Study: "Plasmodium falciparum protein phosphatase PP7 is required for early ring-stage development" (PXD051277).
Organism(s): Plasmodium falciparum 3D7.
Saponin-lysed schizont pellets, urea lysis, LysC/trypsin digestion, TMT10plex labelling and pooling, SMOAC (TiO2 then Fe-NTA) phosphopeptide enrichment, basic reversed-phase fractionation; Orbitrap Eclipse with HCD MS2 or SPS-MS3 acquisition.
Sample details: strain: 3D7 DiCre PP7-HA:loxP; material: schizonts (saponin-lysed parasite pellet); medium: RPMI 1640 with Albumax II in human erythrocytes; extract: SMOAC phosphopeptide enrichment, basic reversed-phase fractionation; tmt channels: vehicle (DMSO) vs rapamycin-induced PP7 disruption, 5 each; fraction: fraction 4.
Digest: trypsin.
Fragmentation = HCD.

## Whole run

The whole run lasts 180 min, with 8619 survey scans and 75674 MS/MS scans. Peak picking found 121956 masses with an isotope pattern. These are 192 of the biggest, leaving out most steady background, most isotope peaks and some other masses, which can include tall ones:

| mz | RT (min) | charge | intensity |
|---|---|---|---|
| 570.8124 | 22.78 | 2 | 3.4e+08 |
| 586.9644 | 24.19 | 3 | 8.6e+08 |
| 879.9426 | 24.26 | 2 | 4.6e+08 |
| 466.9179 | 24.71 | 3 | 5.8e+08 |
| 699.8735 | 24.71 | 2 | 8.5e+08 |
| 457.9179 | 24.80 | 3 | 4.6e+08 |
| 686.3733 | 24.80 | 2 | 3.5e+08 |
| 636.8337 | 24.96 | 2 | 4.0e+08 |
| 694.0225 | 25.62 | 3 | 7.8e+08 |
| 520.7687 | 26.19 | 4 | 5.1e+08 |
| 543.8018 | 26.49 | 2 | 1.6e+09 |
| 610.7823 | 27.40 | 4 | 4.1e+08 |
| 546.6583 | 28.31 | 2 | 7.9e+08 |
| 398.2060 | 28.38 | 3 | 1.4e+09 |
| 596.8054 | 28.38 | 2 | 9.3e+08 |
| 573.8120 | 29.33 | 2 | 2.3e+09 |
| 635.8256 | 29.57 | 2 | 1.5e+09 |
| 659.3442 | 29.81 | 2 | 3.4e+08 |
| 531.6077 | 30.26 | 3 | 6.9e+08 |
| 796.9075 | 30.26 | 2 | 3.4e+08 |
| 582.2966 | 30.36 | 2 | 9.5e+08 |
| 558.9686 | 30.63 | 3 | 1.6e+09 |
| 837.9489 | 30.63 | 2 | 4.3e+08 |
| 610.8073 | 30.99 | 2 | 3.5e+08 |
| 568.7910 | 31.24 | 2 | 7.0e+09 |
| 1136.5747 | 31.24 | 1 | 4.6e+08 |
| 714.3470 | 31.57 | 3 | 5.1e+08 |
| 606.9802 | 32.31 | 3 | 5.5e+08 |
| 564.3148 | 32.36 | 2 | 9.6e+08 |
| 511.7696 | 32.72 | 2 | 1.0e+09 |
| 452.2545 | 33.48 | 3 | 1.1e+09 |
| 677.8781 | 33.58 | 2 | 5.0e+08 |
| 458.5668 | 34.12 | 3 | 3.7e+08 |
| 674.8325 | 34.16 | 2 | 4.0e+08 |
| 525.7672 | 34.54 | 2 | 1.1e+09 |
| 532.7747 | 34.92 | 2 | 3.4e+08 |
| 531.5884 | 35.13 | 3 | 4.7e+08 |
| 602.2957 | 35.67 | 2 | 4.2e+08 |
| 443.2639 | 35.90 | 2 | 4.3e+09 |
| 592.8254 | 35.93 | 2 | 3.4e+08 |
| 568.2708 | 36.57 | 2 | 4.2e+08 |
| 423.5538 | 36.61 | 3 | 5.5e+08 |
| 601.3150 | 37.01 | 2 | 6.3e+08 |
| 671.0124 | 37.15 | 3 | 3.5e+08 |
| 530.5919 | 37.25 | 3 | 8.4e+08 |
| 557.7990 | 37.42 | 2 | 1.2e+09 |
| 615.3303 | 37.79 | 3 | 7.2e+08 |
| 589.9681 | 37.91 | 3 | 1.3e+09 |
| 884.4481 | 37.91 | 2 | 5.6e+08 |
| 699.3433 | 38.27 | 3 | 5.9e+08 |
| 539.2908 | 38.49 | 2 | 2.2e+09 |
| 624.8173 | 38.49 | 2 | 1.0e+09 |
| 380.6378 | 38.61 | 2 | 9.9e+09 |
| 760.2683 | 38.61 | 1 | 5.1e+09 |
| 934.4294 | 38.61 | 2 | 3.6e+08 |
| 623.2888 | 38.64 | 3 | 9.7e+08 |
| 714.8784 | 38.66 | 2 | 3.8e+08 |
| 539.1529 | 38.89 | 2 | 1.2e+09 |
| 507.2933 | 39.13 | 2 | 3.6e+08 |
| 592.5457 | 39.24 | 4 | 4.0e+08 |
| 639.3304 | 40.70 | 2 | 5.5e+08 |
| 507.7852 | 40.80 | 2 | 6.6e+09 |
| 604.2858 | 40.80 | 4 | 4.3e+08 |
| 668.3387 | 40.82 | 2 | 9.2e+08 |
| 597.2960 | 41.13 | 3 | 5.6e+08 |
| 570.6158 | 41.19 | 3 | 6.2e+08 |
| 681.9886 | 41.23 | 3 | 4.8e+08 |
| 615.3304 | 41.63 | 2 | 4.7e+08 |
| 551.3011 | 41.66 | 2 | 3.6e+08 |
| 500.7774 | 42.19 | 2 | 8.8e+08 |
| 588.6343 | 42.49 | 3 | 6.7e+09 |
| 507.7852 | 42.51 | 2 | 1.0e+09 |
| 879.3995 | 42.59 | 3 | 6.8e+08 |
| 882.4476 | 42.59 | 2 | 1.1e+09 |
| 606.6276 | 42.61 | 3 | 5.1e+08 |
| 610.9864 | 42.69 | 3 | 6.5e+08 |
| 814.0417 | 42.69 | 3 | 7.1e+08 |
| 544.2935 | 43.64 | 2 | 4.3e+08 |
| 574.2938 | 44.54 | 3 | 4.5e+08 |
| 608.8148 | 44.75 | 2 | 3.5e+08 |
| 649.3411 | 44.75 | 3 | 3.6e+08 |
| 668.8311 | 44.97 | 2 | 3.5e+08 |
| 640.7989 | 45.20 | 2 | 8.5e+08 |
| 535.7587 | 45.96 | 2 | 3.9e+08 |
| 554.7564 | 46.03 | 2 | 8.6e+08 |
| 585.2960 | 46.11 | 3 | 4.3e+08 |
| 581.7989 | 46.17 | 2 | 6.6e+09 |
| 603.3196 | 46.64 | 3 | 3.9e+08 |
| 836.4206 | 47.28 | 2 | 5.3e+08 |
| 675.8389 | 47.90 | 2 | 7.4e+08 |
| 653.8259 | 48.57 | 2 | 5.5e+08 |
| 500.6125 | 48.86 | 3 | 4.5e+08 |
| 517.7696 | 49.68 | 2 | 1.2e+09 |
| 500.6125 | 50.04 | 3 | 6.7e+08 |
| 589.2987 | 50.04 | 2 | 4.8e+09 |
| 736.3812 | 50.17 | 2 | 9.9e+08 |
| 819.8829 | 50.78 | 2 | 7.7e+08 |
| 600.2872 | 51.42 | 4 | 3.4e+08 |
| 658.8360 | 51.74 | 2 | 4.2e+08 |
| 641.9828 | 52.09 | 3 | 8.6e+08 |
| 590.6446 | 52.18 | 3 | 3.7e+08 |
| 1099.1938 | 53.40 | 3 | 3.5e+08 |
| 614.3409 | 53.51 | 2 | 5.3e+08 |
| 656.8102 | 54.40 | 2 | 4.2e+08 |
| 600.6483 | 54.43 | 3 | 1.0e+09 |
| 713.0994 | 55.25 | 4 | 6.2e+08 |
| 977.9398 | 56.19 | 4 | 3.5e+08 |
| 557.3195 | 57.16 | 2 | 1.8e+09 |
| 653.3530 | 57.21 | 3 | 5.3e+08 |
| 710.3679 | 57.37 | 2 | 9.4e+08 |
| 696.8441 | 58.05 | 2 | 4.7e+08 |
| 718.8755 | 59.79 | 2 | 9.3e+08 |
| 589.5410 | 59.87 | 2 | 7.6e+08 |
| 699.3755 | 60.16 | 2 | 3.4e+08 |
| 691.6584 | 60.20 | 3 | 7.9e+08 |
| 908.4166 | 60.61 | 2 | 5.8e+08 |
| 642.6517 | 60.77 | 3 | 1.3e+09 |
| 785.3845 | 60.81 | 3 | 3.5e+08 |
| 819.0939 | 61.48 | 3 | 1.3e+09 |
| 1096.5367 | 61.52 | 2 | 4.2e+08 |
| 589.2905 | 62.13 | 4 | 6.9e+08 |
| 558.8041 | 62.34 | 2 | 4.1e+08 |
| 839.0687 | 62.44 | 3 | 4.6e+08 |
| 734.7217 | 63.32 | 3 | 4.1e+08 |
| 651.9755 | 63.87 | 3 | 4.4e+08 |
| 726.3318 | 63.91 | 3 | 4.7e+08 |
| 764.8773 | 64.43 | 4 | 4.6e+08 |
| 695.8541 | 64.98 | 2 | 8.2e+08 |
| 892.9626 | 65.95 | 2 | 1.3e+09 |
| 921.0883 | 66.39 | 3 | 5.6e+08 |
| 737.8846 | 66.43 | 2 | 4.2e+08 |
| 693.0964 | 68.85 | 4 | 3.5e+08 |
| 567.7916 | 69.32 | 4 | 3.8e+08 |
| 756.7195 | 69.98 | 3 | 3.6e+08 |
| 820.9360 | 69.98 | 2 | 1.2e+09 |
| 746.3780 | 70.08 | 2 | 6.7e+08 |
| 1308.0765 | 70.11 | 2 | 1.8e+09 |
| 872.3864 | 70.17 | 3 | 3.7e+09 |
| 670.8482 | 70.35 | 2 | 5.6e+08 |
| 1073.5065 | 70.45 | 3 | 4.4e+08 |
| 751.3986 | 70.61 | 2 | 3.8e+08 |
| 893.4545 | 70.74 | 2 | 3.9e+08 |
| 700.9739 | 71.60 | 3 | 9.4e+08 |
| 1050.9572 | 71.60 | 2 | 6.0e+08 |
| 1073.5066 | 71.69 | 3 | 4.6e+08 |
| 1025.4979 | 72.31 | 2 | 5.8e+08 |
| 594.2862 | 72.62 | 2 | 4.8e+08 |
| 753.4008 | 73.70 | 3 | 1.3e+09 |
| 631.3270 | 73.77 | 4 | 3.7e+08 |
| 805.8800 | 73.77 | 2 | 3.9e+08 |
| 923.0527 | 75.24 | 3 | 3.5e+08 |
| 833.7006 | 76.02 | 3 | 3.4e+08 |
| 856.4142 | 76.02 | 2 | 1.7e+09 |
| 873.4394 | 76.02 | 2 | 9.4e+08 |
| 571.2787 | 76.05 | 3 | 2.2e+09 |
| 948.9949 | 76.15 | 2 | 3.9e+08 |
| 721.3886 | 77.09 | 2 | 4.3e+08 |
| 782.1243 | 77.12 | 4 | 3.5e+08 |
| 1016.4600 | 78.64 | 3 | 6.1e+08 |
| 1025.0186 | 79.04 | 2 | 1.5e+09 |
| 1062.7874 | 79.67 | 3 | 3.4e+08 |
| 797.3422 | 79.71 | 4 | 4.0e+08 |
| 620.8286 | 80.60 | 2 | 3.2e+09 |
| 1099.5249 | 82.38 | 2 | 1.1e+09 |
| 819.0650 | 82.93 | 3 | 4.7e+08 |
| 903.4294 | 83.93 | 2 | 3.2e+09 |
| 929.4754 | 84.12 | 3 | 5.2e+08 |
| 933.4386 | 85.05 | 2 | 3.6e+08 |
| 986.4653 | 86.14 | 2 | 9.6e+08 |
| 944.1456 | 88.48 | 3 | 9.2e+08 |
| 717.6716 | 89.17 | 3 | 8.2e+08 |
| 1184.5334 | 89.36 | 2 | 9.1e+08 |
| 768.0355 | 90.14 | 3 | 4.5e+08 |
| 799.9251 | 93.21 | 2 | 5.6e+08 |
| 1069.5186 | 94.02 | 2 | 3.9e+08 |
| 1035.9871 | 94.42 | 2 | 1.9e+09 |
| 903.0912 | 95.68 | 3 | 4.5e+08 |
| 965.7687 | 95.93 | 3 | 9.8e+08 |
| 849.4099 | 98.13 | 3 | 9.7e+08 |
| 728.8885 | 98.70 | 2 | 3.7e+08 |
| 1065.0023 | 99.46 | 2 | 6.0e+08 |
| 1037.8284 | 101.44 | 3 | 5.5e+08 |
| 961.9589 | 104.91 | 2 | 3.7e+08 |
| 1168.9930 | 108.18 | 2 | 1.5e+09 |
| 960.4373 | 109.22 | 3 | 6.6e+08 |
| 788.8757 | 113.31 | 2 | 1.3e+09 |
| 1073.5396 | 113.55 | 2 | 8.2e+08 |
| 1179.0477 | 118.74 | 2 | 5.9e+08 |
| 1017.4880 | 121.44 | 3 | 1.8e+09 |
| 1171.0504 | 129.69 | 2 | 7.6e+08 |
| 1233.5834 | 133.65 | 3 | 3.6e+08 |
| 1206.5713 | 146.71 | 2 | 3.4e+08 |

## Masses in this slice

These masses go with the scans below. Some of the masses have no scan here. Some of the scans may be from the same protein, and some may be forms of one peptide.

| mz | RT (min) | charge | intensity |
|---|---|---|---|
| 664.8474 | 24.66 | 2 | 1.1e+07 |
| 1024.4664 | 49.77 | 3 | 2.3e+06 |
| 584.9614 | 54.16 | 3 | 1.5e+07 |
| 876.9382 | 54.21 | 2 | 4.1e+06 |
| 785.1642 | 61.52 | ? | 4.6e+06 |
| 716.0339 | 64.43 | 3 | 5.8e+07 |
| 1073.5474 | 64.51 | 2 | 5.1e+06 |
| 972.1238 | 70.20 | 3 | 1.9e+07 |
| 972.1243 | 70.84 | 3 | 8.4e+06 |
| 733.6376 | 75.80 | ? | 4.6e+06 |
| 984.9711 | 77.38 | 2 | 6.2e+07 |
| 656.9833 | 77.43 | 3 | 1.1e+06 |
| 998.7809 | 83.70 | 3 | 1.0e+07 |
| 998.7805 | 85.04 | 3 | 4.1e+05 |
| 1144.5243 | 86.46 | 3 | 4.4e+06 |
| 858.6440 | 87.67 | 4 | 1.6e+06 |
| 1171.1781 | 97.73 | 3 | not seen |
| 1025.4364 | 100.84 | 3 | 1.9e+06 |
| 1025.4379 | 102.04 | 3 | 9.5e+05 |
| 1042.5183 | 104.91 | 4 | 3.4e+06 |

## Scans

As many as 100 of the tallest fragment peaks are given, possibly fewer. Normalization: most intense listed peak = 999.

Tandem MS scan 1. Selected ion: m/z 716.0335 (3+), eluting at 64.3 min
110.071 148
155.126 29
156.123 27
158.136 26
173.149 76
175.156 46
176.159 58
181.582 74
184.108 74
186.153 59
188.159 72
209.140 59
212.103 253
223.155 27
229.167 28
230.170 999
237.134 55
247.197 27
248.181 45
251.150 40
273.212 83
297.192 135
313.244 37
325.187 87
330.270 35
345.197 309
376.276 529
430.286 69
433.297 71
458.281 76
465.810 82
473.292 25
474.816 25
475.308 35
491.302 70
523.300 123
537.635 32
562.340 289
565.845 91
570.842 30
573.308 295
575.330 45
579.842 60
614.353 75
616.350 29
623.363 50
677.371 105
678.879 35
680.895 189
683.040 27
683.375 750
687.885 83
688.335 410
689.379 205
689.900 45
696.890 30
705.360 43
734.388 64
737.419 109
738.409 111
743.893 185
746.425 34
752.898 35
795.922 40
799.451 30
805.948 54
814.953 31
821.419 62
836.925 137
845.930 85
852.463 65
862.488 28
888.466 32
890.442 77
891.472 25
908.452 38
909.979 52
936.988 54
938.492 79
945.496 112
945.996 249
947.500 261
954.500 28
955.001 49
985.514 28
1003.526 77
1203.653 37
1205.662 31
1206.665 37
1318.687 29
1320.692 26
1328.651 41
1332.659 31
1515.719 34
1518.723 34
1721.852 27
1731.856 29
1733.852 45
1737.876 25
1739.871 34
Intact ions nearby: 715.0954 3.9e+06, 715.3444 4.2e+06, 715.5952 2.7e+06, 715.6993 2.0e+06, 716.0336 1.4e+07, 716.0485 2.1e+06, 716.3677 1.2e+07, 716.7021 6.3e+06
Fragment annotation: 230.170 whole tag, 345.197 b1, 376.276 y1, 430.286 a2, 458.281 b2, 473.292 y2-18, 491.302 y2, 523.300 b5(2+), 562.340 y3, 570.842 b6-18(2+), 573.308 b3, 579.842 b6(2+), 614.353 b7-98(2+), 677.371 y4, 680.895 y9-98(2+), 683.375 precursor-98(3+), 688.335 b4, 734.388 y5, 738.409 y10-98(2+), 743.893 b10-98(2+), 795.922 y11-98(2+), 821.419 y6, 836.925 b12-98(2+), 852.463 y12-98(2+), 890.442 y7-98, 1003.526 y8-98
Sequence: [TMT6plex]-DIDDK[TMT6plex]IS[Phospho]SGDADK[TMT6plex]
Match probability: 0.98

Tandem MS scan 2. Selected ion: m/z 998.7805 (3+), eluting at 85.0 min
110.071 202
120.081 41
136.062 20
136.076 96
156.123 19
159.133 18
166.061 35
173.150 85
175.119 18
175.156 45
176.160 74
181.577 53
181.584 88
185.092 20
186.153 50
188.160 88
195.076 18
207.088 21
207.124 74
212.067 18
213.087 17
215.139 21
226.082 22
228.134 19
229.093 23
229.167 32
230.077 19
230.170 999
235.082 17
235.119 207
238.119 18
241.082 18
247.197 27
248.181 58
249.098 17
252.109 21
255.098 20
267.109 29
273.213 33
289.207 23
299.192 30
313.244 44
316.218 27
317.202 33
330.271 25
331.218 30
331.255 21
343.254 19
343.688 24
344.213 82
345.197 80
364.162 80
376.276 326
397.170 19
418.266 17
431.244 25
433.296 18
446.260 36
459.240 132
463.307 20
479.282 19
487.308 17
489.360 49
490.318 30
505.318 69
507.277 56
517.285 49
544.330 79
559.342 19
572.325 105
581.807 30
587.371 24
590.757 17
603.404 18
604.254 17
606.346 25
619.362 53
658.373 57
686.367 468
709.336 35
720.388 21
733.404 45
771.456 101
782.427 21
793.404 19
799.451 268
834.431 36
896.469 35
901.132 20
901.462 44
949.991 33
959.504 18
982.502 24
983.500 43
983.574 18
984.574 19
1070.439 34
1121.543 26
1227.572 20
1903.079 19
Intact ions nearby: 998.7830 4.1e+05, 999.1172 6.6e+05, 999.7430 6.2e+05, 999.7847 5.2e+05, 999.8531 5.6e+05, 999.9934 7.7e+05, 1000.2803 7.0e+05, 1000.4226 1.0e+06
Fragment annotation: 110.071 H immonium, 136.076 Y immonium, 230.170 whole tag, 317.202 a1, 345.197 b1, 364.162 int PHE, 376.276 y1, 431.244 a2, 459.240 b2, 487.308 y2-18, 505.318 y2, 517.285 b7(2+), 544.330 a3, 572.325 b3, 581.807 b8(2+), 619.362 y3, 658.373 a4, 686.367 b4, 733.404 y4, 771.456 a5, 782.427 b5-17, 799.451 b5, 896.469 y5, 983.500 y6
Sequence: [TMT6plex]-DNINIPHEISNSNS[Phospho]S[Phospho]SYNNEK[TMT6plex]
Match probability: 0.20
Lower-ranked matches: [TMT6plex]-DNINIPHEISNS[Phospho]NSS[Phospho]SYNNEK[TMT6plex] (confidence 0.20); [TMT6plex]-DNINIPHEIS[Phospho]NSNSS[Phospho]SYNNEK[TMT6plex] (confidence 0.15); [TMT6plex]-DNINIPHEISNS[Phospho]NS[Phospho]SSYNNEK[TMT6plex] (confidence 0.15)
The peaks do not settle the modification site.

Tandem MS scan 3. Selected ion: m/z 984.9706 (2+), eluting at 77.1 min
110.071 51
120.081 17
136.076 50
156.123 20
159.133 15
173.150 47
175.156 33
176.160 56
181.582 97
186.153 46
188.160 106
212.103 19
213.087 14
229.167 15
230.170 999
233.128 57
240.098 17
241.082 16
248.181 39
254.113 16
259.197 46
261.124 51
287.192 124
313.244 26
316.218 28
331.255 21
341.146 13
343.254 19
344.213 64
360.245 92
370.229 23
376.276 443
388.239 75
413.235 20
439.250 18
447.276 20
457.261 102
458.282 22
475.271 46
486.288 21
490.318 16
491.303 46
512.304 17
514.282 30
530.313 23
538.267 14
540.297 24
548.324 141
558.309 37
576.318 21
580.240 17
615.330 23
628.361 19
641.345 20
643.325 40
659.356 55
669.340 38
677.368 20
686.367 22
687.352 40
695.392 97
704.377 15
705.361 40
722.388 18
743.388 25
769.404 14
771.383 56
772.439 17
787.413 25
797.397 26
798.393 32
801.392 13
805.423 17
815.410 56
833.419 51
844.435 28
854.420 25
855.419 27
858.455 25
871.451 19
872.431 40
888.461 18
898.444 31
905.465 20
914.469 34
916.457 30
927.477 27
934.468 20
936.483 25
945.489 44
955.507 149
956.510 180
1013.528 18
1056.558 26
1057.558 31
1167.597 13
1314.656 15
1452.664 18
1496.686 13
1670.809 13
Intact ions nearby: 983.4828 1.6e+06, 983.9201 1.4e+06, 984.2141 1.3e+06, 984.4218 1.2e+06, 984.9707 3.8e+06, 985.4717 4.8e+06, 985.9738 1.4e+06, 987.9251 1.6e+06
Fragment annotation: 120.081 F immonium, 136.076 Y immonium, 230.170 whole tag, 259.197 a1, 287.192 b1, 360.245 a2, 370.229 b2-18, 376.276 y1, 388.239 b2, 447.276 a3, 457.261 b3-18, 475.271 b3, 491.303 y2, 530.313 y3-18, 548.324 y3, 558.309 b4-18, 576.318 b4, 580.240 int PYFGD, 677.368 a5, 687.352 b5-18, 695.392 y4, 705.361 b5, 805.423 a6, 815.410 b6-18, 833.419 b6, 858.455 y5, 916.457 b7-98, 955.507 y6, 956.510 y6 iso1
Sequence: [TMT6plex]-GTSTEQT[Phospho]PYFGDK[TMT6plex]
Match probability: 0.99

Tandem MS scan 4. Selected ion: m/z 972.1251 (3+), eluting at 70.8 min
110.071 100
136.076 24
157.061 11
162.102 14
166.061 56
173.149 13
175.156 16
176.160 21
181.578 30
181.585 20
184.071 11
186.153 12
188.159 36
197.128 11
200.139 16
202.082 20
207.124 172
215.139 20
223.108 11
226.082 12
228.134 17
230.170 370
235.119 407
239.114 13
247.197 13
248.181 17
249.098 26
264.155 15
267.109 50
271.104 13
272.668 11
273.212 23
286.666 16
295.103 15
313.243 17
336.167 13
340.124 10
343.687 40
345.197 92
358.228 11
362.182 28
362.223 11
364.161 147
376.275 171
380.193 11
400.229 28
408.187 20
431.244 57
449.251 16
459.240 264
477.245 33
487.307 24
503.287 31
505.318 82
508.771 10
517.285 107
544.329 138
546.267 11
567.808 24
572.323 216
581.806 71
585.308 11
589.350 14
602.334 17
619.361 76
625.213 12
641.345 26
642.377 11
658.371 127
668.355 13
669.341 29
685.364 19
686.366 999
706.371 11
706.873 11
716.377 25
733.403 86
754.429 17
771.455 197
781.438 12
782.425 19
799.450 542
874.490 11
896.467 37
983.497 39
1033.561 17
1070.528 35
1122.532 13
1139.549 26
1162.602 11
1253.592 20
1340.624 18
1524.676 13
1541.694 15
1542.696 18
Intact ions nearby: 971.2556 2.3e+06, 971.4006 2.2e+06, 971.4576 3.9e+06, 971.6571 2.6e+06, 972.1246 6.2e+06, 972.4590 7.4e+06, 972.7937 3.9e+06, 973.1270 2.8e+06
Fragment annotation: 110.071 H immonium, 136.076 Y immonium, 184.071 int SN-18, 200.139 int NI-28, 202.082 int SN, 207.124 int PH-28, 228.134 int NI, 230.170 whole tag, 235.119 int PH, 239.114 int HE-28, 249.098 int HE-18, 267.109 int HE, 345.197 b1, 362.182 int HEI-18, 364.161 int PHE, 376.275 y1, 380.193 int HEI, 431.244 a2, 459.240 b2, 477.245 int IPHE, 487.307 y2-18, 505.318 y2, 508.771 b7-17(2+), 517.285 b7(2+), 544.329 a3, 572.323 b3, 581.806 b8(2+), 602.334 y3-17, 619.361 y3, 658.371 a4, 668.355 b4-18, 669.341 b4-17, 686.366 b4, 716.377 y4-17, 733.403 y4, 771.455 a5, 781.438 b5-18, 782.425 b5-17, 799.450 b5, 896.467 y5, 983.497 y6, 1033.561 b7, 1070.528 y7, 1139.549 y8-98, 1162.602 b8, 1253.592 y9-98, 1340.624 y10-98, 1541.694 y12-98, 1542.696 y12-98 iso1
Sequence: [TMT6plex]-DNINIPHEISNSNS[Phospho]SSYNNEK[TMT6plex]
Match probability: 0.75
Lower-ranked matches: [TMT6plex]-DNINIPHEISNS[Phospho]NSSSYNNEK[TMT6plex] (confidence 0.15); [TMT6plex]-DNINIPHEISNSNSS[Phospho]SYNNEK[TMT6plex] (confidence 0.05)
The peaks do not settle the modification site.

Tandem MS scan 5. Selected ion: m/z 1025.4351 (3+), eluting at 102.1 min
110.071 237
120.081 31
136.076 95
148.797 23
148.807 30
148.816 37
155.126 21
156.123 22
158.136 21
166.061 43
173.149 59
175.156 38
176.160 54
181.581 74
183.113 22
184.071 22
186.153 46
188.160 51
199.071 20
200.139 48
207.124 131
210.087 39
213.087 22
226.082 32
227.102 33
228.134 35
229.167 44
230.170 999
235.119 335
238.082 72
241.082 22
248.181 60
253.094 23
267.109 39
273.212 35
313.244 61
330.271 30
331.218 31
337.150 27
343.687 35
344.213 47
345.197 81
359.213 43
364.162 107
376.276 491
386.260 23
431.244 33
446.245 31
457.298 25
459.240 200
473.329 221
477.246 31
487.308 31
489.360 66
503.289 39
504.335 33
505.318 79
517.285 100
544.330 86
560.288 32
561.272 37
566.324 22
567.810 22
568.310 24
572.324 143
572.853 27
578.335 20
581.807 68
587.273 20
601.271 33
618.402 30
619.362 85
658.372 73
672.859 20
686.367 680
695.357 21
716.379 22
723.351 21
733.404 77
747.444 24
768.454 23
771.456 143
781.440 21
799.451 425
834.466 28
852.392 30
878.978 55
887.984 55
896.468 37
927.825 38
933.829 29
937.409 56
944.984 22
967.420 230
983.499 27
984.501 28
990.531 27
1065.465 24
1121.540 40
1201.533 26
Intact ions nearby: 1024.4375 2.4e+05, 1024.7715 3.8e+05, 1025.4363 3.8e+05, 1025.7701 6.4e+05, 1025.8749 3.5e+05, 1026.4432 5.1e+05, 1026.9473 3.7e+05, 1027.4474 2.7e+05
Fragment annotation: 110.071 H immonium, 136.076 Y immonium, 230.170 whole tag, 345.197 b1, 364.162 int PHE, 376.276 y1, 431.244 a2, 459.240 b2, 477.246 int IPHE, 487.308 y2-18, 505.318 y2, 517.285 b7(2+), 544.330 a3, 572.324 b3, 581.807 b8(2+), 619.362 y3, 658.372 a4, 672.859 b10-98(2+), 686.367 b4, 716.379 y4-17, 733.404 y4, 771.456 a5, 781.440 b5-18, 799.451 b5, 896.468 y5, 983.499 y6, 984.501 y6 iso1
Sequence: [TMT6plex]-DNINIPHEIS[Phospho]NSNS[Phospho]S[Phospho]SYNNEK[TMT6plex]
Match probability: 0.35
Lower-ranked matches: [TMT6plex]-DNINIPHEIS[Phospho]NS[Phospho]NS[Phospho]SSYNNEK[TMT6plex] (confidence 0.25); [TMT6plex]-DNINIPHEIS[Phospho]NS[Phospho]NSS[Phospho]SYNNEK[TMT6plex] (confidence 0.25)
The peaks do not settle the modification site.

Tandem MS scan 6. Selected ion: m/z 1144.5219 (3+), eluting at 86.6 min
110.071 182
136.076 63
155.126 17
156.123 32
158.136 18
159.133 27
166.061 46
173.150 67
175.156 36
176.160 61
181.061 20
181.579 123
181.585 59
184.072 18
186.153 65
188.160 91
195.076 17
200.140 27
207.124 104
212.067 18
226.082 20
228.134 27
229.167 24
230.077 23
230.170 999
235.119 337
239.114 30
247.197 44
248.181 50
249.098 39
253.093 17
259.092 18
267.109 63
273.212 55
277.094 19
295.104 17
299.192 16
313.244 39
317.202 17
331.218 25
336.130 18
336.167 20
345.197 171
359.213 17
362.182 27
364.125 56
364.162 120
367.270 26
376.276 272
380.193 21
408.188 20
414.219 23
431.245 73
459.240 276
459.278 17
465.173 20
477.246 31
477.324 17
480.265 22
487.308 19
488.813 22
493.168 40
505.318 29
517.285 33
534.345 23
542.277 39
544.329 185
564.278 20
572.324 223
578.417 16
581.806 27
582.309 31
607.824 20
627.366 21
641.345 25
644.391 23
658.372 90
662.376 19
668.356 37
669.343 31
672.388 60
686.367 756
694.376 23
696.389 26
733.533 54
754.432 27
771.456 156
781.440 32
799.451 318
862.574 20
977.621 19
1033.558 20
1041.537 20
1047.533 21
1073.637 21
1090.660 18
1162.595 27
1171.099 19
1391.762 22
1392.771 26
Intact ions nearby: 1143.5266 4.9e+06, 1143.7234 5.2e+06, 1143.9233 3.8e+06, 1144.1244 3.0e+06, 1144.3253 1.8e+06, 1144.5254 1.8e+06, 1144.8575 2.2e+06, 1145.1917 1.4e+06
Fragment annotation: 110.071 H immonium, 136.076 Y immonium, 200.140 int NI-28, 207.124 int PH-28, 228.134 int NI, 230.170 whole tag, 235.119 int PH, 239.114 int HE-28, 249.098 int HE-18, 267.109 int HE, 317.202 a1, 345.197 b1, 362.182 int HEI-18, 364.162 int PHE, 367.270 y2(2+), 376.276 y1, 380.193 int HEI, 431.245 a2, 459.240 b2, 477.246 int IPHE, 487.308 int EK[TMT6plex], 488.813 y4(2+), 517.285 b7(2+), 544.329 a3, 572.324 b3, 581.806 b8(2+), 582.309 b8(2+) iso1, 627.366 y6(2+), 658.372 a4, 668.356 b4-18, 669.343 b4-17, 686.367 b4, 733.533 y2, 771.456 a5, 781.440 b5-18, 799.451 b5, 862.574 y3, 1033.558 b7, 1073.637 y5-17, 1090.660 y5, 1162.595 b8
Sequence: [TMT6plex]-DNINIPHEIS[Phospho]NSNSS[Phospho]S[Phospho]YNNEK[TMT6plex]K[TMT6plex]
Match probability: 0.10
Lower-ranked matches: [TMT6plex]-DNINIPHEIS[Phospho]NSNS[Phospho]S[Phospho]SYNNEK[TMT6plex]K[TMT6plex] (confidence 0.10); [TMT6plex]-DNINIPHEISNSNS[Phospho]S[Phospho]S[Phospho]YNNEK[TMT6plex]K[TMT6plex] (confidence 0.10); [TMT6plex]-DNINIPHEIS[Phospho]NS[Phospho]NSSS[Phospho]YNNEK[TMT6plex]K[TMT6plex] (confidence 0.10)
The peaks do not settle the modification site.

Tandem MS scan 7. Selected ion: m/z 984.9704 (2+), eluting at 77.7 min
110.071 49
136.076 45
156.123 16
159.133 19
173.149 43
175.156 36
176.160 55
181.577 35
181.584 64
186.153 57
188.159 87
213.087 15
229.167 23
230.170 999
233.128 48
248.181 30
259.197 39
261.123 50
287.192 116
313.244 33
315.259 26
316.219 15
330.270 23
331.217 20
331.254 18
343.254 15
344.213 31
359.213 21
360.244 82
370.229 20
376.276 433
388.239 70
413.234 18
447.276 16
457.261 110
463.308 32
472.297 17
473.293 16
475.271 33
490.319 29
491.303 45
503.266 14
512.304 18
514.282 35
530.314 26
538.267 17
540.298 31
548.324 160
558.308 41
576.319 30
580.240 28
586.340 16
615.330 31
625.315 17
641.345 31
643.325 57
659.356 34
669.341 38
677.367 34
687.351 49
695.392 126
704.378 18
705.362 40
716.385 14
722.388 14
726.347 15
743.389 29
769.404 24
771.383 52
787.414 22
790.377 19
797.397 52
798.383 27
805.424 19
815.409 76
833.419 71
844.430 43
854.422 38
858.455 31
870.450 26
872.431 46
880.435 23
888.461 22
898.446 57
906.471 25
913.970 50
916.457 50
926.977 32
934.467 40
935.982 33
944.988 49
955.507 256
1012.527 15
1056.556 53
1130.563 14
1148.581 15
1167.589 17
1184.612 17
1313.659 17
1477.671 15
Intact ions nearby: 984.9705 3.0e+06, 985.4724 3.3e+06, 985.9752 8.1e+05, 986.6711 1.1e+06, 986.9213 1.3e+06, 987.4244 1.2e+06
The same precursor as scan 3. A modification may sit on another residue here, which would move the fragments between the two sites. The peaks in common include that scan's b2, b3, y1, y2, y3, y4, y5 and y6.
Fragment annotation: 136.076 Y immonium, 230.170 whole tag, 259.197 a1, 287.192 b1, 360.244 a2, 370.229 b2-18, 376.276 y1, 388.239 b2, 447.276 a3, 457.261 b3-18, 473.293 y2-18, 475.271 b3, 491.303 y2, 530.314 y3-18, 548.324 y3, 558.308 b4-98, 580.240 int PYFGD, 687.351 b5-98, 695.392 y4, 815.409 b6-98, 858.455 y5, 916.457 b7-98, 935.982 precursor-98(2+), 955.507 y6, 1056.556 y7, 1167.589 y8-17, 1184.612 y8, 1313.659 y9
Sequence: [TMT6plex]-GTST[Phospho]EQTPYFGDK[TMT6plex]
Match probability: 0.75
Lower-ranked matches: [TMT6plex]-GTSTEQT[Phospho]PYFGDK[TMT6plex] (confidence 0.15); [TMT6plex]-GTS[Phospho]TEQTPYFGDK[TMT6plex] (confidence 0.10)
The peaks do not settle the modification site.

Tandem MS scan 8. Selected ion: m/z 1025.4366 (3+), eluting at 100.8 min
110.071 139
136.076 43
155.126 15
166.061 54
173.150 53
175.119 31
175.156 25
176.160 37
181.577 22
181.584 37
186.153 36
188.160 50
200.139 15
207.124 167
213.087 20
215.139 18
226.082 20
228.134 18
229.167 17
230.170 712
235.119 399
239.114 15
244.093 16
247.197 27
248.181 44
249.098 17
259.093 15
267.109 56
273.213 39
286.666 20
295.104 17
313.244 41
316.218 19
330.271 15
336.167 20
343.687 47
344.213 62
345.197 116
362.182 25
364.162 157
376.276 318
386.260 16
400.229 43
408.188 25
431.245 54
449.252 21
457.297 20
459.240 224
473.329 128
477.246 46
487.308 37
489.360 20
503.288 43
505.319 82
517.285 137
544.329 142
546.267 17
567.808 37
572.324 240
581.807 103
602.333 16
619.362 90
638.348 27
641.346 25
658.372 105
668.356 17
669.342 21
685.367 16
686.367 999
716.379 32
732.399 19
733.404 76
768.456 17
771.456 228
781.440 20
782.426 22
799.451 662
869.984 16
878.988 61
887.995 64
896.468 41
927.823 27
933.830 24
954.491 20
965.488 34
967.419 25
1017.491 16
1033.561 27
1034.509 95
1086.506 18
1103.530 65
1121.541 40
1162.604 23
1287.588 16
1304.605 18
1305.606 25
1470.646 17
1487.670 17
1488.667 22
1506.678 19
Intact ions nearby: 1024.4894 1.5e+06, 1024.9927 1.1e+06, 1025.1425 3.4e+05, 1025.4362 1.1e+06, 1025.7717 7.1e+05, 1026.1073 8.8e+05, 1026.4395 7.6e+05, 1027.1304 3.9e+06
Fragment annotation: 110.071 H immonium, 136.076 Y immonium, 200.139 int NI-28, 207.124 int PH-28, 226.082 int NE-18, 228.134 int NI, 230.170 whole tag, 235.119 int PH, 239.114 int HE-28, 244.093 int NE, 249.098 int HE-18, 267.109 int HE, 345.197 b1, 364.162 int PHE, 376.276 y1, 431.245 a2, 459.240 b2, 477.246 int IPHE, 487.308 y2-18, 505.319 y2, 517.285 b7(2+), 544.329 a3, 572.324 b3, 581.807 b8(2+), 602.333 y3-17, 619.362 y3, 638.348 b9(2+), 658.372 a4, 668.356 b4-18, 669.342 b4-17, 686.367 b4, 716.379 y4-17, 733.404 y4, 771.456 a5, 781.440 b5-18, 782.426 b5-17, 799.451 b5, 896.468 y5, 965.488 y6-98, 1033.561 b7, 1162.604 b8
Sequence: [TMT6plex]-DNINIPHEISNSNS[Phospho]S[Phospho]S[Phospho]YNNEK[TMT6plex]
Match probability: 0.15
Lower-ranked matches: [TMT6plex]-DNINIPHEISNS[Phospho]NSS[Phospho]S[Phospho]YNNEK[TMT6plex] (confidence 0.15); [TMT6plex]-DNINIPHEISNS[Phospho]NS[Phospho]SS[Phospho]YNNEK[TMT6plex] (confidence 0.10); [TMT6plex]-DNINIPHEIS[Phospho]NSNSS[Phospho]S[Phospho]YNNEK[TMT6plex] (confidence 0.10)
The peaks do not settle the modification site.

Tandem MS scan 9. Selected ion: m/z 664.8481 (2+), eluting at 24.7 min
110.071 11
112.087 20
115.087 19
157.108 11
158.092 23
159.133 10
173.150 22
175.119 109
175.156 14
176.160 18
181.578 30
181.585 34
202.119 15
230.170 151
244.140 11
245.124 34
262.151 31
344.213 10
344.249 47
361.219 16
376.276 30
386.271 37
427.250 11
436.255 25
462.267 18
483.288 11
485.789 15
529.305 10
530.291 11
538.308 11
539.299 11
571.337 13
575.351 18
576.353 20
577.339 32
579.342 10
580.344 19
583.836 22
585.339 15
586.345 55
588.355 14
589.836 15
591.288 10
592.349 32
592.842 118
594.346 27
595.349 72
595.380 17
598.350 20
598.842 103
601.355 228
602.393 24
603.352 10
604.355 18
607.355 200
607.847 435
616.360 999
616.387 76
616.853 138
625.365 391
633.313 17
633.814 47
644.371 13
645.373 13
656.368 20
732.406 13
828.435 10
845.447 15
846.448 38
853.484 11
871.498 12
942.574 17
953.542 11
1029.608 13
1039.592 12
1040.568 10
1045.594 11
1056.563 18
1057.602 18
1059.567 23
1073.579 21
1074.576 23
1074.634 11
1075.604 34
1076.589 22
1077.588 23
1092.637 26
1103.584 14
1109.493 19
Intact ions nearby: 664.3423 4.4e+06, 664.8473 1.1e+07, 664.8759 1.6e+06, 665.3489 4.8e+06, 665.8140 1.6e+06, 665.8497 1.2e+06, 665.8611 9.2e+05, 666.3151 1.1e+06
Fragment annotation: 112.087 R-17 immonium, 157.108 y1-18, 158.092 y1-17, 175.119 y1, 230.170 whole tag, 244.140 y2-18, 245.124 y2-17, 262.151 y2, 361.219 y3, 386.271 b1, 462.267 y4, 483.288 b2-17, 575.351 y5, 644.371 y6-98, 656.368 b4-98, 845.447 y8-98
Sequence: [TMT6plex]-RNSS[Phospho]ITVSR
Match probability: 0.75
Lower-ranked matches: [TMT6plex]-RNS[Phospho]SITVSR (confidence 0.15)
The peaks do not settle the modification site.

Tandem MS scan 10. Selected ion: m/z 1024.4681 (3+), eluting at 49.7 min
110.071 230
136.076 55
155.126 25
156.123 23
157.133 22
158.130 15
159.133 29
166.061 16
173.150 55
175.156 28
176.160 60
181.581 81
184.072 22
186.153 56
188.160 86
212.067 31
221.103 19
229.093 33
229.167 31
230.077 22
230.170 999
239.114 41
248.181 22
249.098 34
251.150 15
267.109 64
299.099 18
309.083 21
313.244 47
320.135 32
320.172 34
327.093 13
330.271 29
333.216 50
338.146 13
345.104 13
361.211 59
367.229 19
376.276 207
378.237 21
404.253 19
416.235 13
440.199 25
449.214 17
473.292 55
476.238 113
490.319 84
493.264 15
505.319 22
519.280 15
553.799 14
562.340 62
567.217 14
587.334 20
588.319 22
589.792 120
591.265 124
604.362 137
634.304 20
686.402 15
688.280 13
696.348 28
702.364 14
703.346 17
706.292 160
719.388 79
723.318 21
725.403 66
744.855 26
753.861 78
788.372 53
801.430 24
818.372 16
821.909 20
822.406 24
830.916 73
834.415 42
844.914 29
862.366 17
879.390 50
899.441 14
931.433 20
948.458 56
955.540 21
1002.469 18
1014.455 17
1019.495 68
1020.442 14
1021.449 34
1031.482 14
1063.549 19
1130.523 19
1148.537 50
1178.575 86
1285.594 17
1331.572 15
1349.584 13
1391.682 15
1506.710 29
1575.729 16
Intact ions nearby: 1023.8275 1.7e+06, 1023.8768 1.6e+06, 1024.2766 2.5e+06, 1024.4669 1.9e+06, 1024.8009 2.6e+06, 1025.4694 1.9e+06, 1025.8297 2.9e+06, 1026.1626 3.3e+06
Fragment annotation: 110.071 H immonium, 229.093 int NN, 230.077 int ND, 230.170 whole tag, 239.114 int HE-28, 249.098 int HE-18, 251.150 int IH, 267.109 int HE, 320.135 int HEA-18, 333.216 a1, 338.146 int HEA, 345.104 int NDD, 361.211 b1, 376.276 y1, 473.292 y2-17, 476.238 b2, 490.319 y2, 587.334 y3-17, 588.319 int DDK[TMT6plex], 589.792 b6(2+), 591.265 b3, 604.362 y3, 686.402 int K[TMT6plex]DVN, 688.280 b4-18, 696.348 b8(2+), 702.364 y4-17, 703.346 int DDDK[TMT6plex], 706.292 b4, 719.388 y4, 744.855 b9-18(2+), 753.861 b9(2+), 788.372 b10-98(2+), 834.415 y5, 844.914 b11-98(2+), 931.433 y6-17, 948.458 y6, 1002.469 y7-17, 1019.495 y7, 1063.549 b5, 1130.523 y8-18, 1148.537 y8, 1178.575 b6, 1285.594 y9, 1391.682 b8, 1506.710 b9, 1575.729 b10-98
Sequence: [TMT6plex]-MDDDK[TMT6plex]DVNDS[Phospho]IHEANDDNNK[TMT6plex]
Match probability: 0.99

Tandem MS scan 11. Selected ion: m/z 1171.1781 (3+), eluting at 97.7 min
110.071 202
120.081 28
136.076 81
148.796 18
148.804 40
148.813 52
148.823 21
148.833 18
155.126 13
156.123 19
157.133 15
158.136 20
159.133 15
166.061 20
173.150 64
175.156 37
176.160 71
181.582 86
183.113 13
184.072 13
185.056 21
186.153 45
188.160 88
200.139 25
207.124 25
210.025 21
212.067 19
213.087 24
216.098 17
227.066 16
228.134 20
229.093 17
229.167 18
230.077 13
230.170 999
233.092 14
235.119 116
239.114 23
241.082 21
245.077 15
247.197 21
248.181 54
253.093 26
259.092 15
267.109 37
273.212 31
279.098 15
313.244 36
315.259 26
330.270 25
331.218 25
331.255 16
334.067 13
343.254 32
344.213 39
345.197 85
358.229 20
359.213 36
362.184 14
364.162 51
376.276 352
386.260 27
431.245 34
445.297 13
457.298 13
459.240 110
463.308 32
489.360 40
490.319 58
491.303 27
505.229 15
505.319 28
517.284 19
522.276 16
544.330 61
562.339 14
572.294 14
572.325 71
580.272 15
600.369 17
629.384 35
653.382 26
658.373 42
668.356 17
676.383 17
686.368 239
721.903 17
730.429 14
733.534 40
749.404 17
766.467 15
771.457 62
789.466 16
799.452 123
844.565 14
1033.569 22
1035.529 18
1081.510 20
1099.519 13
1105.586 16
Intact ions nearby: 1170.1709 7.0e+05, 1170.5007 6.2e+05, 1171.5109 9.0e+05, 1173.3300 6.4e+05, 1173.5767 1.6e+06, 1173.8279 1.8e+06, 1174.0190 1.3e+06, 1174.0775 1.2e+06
Fragment annotation: 110.071 H immonium, 136.076 Y immonium, 230.170 whole tag, 345.197 b1, 364.162 int PHE, 376.276 y1, 431.245 a2, 459.240 b2, 517.284 b7(2+), 544.330 a3, 572.325 b3, 658.373 a4, 668.356 b4-18, 686.368 b4, 733.534 y2, 771.457 a5, 799.452 b5, 844.565 y3-18, 1033.569 b7
Sequence: [TMT6plex]-DNINIPHEISNSNS[Phospho]S[Phospho]S[Phospho]Y[Phospho]NNEK[TMT6plex]K[TMT6plex]
Match probability: 0.05
Lower-ranked matches: [TMT6plex]-DNINIPHEIS[Phospho]NSNSS[Phospho]S[Phospho]Y[Phospho]NNEK[TMT6plex]K[TMT6plex] (confidence 0.05); [TMT6plex]-DNINIPHEISNS[Phospho]NSS[Phospho]S[Phospho]Y[Phospho]NNEK[TMT6plex]K[TMT6plex] (confidence 0.05); [TMT6plex]-DNINIPHEIS[Phospho]NS[Phospho]NSS[Phospho]SY[Phospho]NNEK[TMT6plex]K[TMT6plex] (confidence 0.05)
The peaks do not settle the modification site.

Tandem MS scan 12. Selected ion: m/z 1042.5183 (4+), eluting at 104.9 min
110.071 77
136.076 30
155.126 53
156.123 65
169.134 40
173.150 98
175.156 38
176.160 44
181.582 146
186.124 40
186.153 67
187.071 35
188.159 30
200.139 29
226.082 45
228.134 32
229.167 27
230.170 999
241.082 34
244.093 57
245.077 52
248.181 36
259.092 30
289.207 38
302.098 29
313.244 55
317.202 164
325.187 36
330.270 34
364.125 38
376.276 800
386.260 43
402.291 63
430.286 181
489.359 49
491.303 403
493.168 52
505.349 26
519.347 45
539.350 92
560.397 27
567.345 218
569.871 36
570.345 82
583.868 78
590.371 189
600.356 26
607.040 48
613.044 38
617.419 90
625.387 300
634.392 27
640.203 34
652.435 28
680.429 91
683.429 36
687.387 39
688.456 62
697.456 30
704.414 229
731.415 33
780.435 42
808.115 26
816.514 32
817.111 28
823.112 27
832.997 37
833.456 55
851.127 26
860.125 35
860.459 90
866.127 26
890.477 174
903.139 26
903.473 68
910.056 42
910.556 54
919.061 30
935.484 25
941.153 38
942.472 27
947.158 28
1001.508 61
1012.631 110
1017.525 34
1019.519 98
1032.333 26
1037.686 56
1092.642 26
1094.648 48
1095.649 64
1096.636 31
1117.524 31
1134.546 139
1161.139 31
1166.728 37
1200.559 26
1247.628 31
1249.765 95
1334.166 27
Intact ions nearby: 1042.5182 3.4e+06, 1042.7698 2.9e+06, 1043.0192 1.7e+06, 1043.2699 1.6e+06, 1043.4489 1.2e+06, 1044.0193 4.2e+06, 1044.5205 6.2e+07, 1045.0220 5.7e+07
Fragment annotation: none
Sequence: no confident match

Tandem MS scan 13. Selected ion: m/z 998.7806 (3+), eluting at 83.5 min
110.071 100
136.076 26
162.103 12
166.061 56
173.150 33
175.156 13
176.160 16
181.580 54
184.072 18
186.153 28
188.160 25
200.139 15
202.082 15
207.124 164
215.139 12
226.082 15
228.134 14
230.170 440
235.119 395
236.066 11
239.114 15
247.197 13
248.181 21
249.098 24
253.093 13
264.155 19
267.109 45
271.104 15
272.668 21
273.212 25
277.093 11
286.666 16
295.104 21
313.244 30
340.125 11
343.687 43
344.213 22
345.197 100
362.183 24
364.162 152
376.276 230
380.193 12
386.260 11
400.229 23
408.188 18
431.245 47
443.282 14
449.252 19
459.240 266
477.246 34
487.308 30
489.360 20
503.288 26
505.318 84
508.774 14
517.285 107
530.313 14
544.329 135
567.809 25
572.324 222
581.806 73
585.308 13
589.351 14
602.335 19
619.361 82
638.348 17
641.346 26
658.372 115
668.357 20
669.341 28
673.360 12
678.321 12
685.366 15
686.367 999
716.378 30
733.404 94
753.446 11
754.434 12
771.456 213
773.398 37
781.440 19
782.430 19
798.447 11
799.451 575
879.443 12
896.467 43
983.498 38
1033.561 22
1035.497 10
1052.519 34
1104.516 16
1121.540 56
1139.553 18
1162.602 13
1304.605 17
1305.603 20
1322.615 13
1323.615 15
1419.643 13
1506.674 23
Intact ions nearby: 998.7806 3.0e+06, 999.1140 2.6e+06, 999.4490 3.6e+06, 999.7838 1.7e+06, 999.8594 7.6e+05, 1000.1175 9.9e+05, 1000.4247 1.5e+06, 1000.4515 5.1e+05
Fragment annotation: 110.071 H immonium, 136.076 Y immonium, 184.072 int SN-18, 200.139 int NI-28, 202.082 int SN, 207.124 int PH-28, 228.134 int NI, 230.170 whole tag, 235.119 int PH, 239.114 int HE-28, 249.098 int HE-18, 267.109 int HE, 345.197 b1, 362.183 int HEI-18, 364.162 int PHE, 376.276 y1, 380.193 int HEI, 431.245 a2, 459.240 b2, 477.246 int IPHE, 487.308 y2-18, 505.318 y2, 508.774 b7-17(2+), 517.285 b7(2+), 544.329 a3, 572.324 b3, 581.806 b8(2+), 602.335 y3-17, 619.361 y3, 638.348 b9(2+), 658.372 a4, 668.357 b4-18, 669.341 b4-17, 678.321 int PHEISN, 686.367 b4, 716.378 y4-17, 733.404 y4, 771.456 a5, 773.398 b12-98(2+), 781.440 b5-18, 782.430 b5-17, 799.451 b5, 879.443 y5-17, 896.467 y5, 983.498 y6, 1033.561 b7, 1052.519 y7-98, 1139.553 y8-98, 1162.602 b8
Sequence: [TMT6plex]-DNINIPHEISNS[Phospho]NSS[Phospho]SYNNEK[TMT6plex]
Match probability: 0.35
Lower-ranked matches: [TMT6plex]-DNINIPHEIS[Phospho]NSNSS[Phospho]SYNNEK[TMT6plex] (confidence 0.30); [TMT6plex]-DNINIPHEISNS[Phospho]NS[Phospho]SSYNNEK[TMT6plex] (confidence 0.15); [TMT6plex]-DNINIPHEIS[Phospho]NSNS[Phospho]SSYNNEK[TMT6plex] (confidence 0.15)
The peaks do not settle the modification site.

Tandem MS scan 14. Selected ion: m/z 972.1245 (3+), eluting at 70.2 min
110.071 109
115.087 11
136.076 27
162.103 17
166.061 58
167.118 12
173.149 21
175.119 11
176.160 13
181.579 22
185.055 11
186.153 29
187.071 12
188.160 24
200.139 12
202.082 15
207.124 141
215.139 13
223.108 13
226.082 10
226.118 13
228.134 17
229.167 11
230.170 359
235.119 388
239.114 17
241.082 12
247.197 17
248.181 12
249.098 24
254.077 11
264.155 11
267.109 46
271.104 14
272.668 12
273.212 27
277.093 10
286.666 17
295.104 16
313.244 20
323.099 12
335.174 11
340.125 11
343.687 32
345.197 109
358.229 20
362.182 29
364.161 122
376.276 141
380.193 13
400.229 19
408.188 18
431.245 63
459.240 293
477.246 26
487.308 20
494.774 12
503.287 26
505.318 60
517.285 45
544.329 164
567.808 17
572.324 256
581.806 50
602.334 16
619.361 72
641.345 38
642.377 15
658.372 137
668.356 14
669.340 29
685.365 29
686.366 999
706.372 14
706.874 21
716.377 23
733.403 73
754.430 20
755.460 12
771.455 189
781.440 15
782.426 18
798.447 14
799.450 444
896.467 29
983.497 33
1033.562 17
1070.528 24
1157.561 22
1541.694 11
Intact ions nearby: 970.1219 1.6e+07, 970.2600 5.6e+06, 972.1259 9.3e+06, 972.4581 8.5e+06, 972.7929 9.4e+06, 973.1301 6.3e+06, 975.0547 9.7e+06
Fragment annotation: 110.071 H immonium, 136.076 Y immonium, 200.139 int NI-28, 202.082 int SN, 207.124 int PH-28, 228.134 int NI, 230.170 whole tag, 235.119 int PH, 239.114 int HE-28, 249.098 int HE-18, 267.109 int HE, 345.197 b1, 362.182 int HEI-18, 364.161 int PHE, 376.276 y1, 380.193 int HEI, 431.245 a2, 459.240 b2, 477.246 int IPHE, 487.308 y2-18, 505.318 y2, 517.285 b7(2+), 544.329 a3, 572.324 b3, 581.806 b8(2+), 602.334 y3-17, 619.361 y3, 658.372 a4, 668.356 b4-18, 669.340 b4-17, 686.366 b4, 716.377 y4-17, 733.403 y4, 771.455 a5, 781.440 b5-18, 782.426 b5-17, 799.450 b5, 896.467 y5, 983.497 y6, 1033.562 b7, 1070.528 y7, 1157.561 y8, 1541.694 y12-98
Sequence: [TMT6plex]-DNINIPHEISNS[Phospho]NSSSYNNEK[TMT6plex]
Match probability: 0.55
Lower-ranked matches: [TMT6plex]-DNINIPHEIS[Phospho]NSNSSSYNNEK[TMT6plex] (confidence 0.35); [TMT6plex]-DNINIPHEISNSNS[Phospho]SSYNNEK[TMT6plex] (confidence 0.05)
The peaks do not settle the modification site.

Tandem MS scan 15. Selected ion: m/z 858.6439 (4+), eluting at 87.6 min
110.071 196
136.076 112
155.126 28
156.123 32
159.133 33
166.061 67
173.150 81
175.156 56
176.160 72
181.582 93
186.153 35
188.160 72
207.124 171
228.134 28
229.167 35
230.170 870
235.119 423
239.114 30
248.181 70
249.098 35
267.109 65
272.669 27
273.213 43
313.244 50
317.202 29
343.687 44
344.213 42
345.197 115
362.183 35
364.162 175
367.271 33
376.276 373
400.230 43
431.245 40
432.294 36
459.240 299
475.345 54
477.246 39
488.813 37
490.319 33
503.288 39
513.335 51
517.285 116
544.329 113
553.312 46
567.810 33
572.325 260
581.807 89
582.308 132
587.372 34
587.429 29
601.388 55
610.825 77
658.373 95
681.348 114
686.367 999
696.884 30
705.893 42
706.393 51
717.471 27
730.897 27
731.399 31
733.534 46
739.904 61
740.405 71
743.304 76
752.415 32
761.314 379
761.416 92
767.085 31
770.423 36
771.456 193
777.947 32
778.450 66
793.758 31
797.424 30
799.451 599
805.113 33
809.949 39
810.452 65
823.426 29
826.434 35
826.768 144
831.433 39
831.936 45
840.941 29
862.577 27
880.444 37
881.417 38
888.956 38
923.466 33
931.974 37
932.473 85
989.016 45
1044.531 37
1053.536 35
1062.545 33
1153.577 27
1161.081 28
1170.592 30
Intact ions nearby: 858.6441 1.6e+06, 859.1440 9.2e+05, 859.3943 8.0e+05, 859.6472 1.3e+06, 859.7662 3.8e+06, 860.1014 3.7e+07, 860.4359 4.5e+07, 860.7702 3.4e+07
Fragment annotation: none
Sequence: no confident match

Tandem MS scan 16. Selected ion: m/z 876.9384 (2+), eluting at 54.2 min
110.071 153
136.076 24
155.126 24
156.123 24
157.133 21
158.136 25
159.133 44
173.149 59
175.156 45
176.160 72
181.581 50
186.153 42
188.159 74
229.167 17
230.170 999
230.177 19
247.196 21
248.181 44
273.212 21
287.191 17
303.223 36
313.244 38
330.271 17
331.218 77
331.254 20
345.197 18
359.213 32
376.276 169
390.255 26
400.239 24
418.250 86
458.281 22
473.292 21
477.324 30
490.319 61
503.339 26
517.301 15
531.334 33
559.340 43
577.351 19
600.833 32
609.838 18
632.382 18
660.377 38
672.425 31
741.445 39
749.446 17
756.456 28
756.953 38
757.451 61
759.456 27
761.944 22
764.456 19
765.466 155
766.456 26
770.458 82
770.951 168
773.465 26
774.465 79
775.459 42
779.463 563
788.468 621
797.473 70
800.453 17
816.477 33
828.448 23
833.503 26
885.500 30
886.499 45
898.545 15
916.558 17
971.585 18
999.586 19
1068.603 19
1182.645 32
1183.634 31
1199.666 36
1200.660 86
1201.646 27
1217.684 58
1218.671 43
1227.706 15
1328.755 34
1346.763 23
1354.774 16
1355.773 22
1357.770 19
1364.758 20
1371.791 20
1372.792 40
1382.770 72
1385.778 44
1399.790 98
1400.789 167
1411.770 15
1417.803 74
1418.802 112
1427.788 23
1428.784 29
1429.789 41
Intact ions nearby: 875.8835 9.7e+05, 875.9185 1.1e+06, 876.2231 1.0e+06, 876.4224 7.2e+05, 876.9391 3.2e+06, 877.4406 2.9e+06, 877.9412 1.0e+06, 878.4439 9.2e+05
Fragment annotation: 230.170 whole tag, 303.223 a1, 331.218 b1, 376.276 y1, 390.255 a2, 400.239 b2-18, 418.250 b2, 473.292 y2-17, 490.319 y2, 503.339 a3, 531.334 b3, 559.340 y3-98, 632.382 a4, 660.377 b4, 672.425 y4-98, 816.477 b5, 885.500 b6-98
Sequence: [TMT6plex]-TSIERS[Phospho]LS[Phospho]NK[TMT6plex]
Match probability: 0.90

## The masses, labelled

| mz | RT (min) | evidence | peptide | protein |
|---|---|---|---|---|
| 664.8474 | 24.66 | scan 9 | [TMT6plex]-RNSS[Phospho]ITVSR (site uncertain) | Pre-mRNA splicing factor, putative (O77355) |
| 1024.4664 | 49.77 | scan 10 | [TMT6plex]-MDDDK[TMT6plex]DVNDS[Phospho]IHEANDDNNK[TMT6plex] | Protein phosphatase PPM4, putative (Q8I4U1) |
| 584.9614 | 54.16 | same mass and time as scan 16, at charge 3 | [TMT6plex]-TSIERS[Phospho]LS[Phospho]NK[TMT6plex] | Pre-mRNA splicing factor, putative (O77355) |
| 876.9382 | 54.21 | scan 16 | [TMT6plex]-TSIERS[Phospho]LS[Phospho]NK[TMT6plex] | Pre-mRNA splicing factor, putative (O77355) |
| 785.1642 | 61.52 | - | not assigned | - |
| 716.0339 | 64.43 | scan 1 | [TMT6plex]-DIDDK[TMT6plex]IS[Phospho]SGDADK[TMT6plex] | Protein phosphatase PPM4, putative (Q8I4U1) |
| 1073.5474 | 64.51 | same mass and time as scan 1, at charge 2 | [TMT6plex]-DIDDK[TMT6plex]IS[Phospho]SGDADK[TMT6plex] | Protein phosphatase PPM4, putative (Q8I4U1) |
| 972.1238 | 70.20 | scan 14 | [TMT6plex]-DNINIPHEISNS[Phospho]NSSSYNNEK[TMT6plex] (site uncertain) | Protein phosphatase PPM4, putative (Q8I4U1) |
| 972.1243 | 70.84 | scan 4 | [TMT6plex]-DNINIPHEISNSNS[Phospho]SSYNNEK[TMT6plex] (site uncertain) | Protein phosphatase PPM4, putative (Q8I4U1) |
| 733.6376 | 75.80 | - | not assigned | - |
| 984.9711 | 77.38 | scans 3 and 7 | [TMT6plex]-GTSTEQT[Phospho]PYFGDK[TMT6plex] | Pre-mRNA splicing factor, putative (O77355) |
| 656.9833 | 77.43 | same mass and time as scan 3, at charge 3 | [TMT6plex]-GTSTEQT[Phospho]PYFGDK[TMT6plex] | Pre-mRNA splicing factor, putative (O77355) |
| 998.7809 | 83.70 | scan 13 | [TMT6plex]-DNINIPHEISNS[Phospho]NSS[Phospho]SYNNEK[TMT6plex] (site uncertain) | Protein phosphatase PPM4, putative (Q8I4U1) |
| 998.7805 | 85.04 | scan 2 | [TMT6plex]-DNINIPHEISNSNS[Phospho]S[Phospho]SYNNEK[TMT6plex] (only a guess) | Protein phosphatase PPM4, putative (Q8I4U1), if the peptide is right |
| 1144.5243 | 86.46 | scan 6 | [TMT6plex]-DNINIPHEIS[Phospho]NSNSS[Phospho]S[Phospho]YNNEK[TMT6plex]K[TMT6plex] (only a guess) | Protein phosphatase PPM4, putative (Q8I4U1), if the peptide is right |
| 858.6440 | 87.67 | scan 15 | not assigned | - |
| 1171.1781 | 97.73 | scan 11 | [TMT6plex]-DNINIPHEISNSNS[Phospho]S[Phospho]S[Phospho]Y[Phospho]NNEK[TMT6plex]K[TMT6plex] (only a guess) | Protein phosphatase PPM4, putative (Q8I4U1), if the peptide is right |
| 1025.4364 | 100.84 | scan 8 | [TMT6plex]-DNINIPHEISNSNS[Phospho]S[Phospho]S[Phospho]YNNEK[TMT6plex] (only a guess) | Protein phosphatase PPM4, putative (Q8I4U1), if the peptide is right |
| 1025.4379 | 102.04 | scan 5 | [TMT6plex]-DNINIPHEIS[Phospho]NSNS[Phospho]S[Phospho]SYNNEK[TMT6plex] (site uncertain) | Protein phosphatase PPM4, putative (Q8I4U1) |
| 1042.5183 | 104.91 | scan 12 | not assigned | - |

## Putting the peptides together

- Scans 1, 4, 5, 10, 13 and 14: 3 peptides of Protein phosphatase PPM4, putative (PF3D7_1249300, Q8I4U1). These scans cover residues 29-49, 56-68 and 72-91 of its 1027 residues. Scans 2, 6, 8 and 11 may belong here too.
- Scans 3, 7, 9 and 16: 3 peptides of Pre-mRNA splicing factor, putative (PF3D7_0311100, O77355). These scans cover residues 9-21, 221-230 and 555-563 of its 600 residues.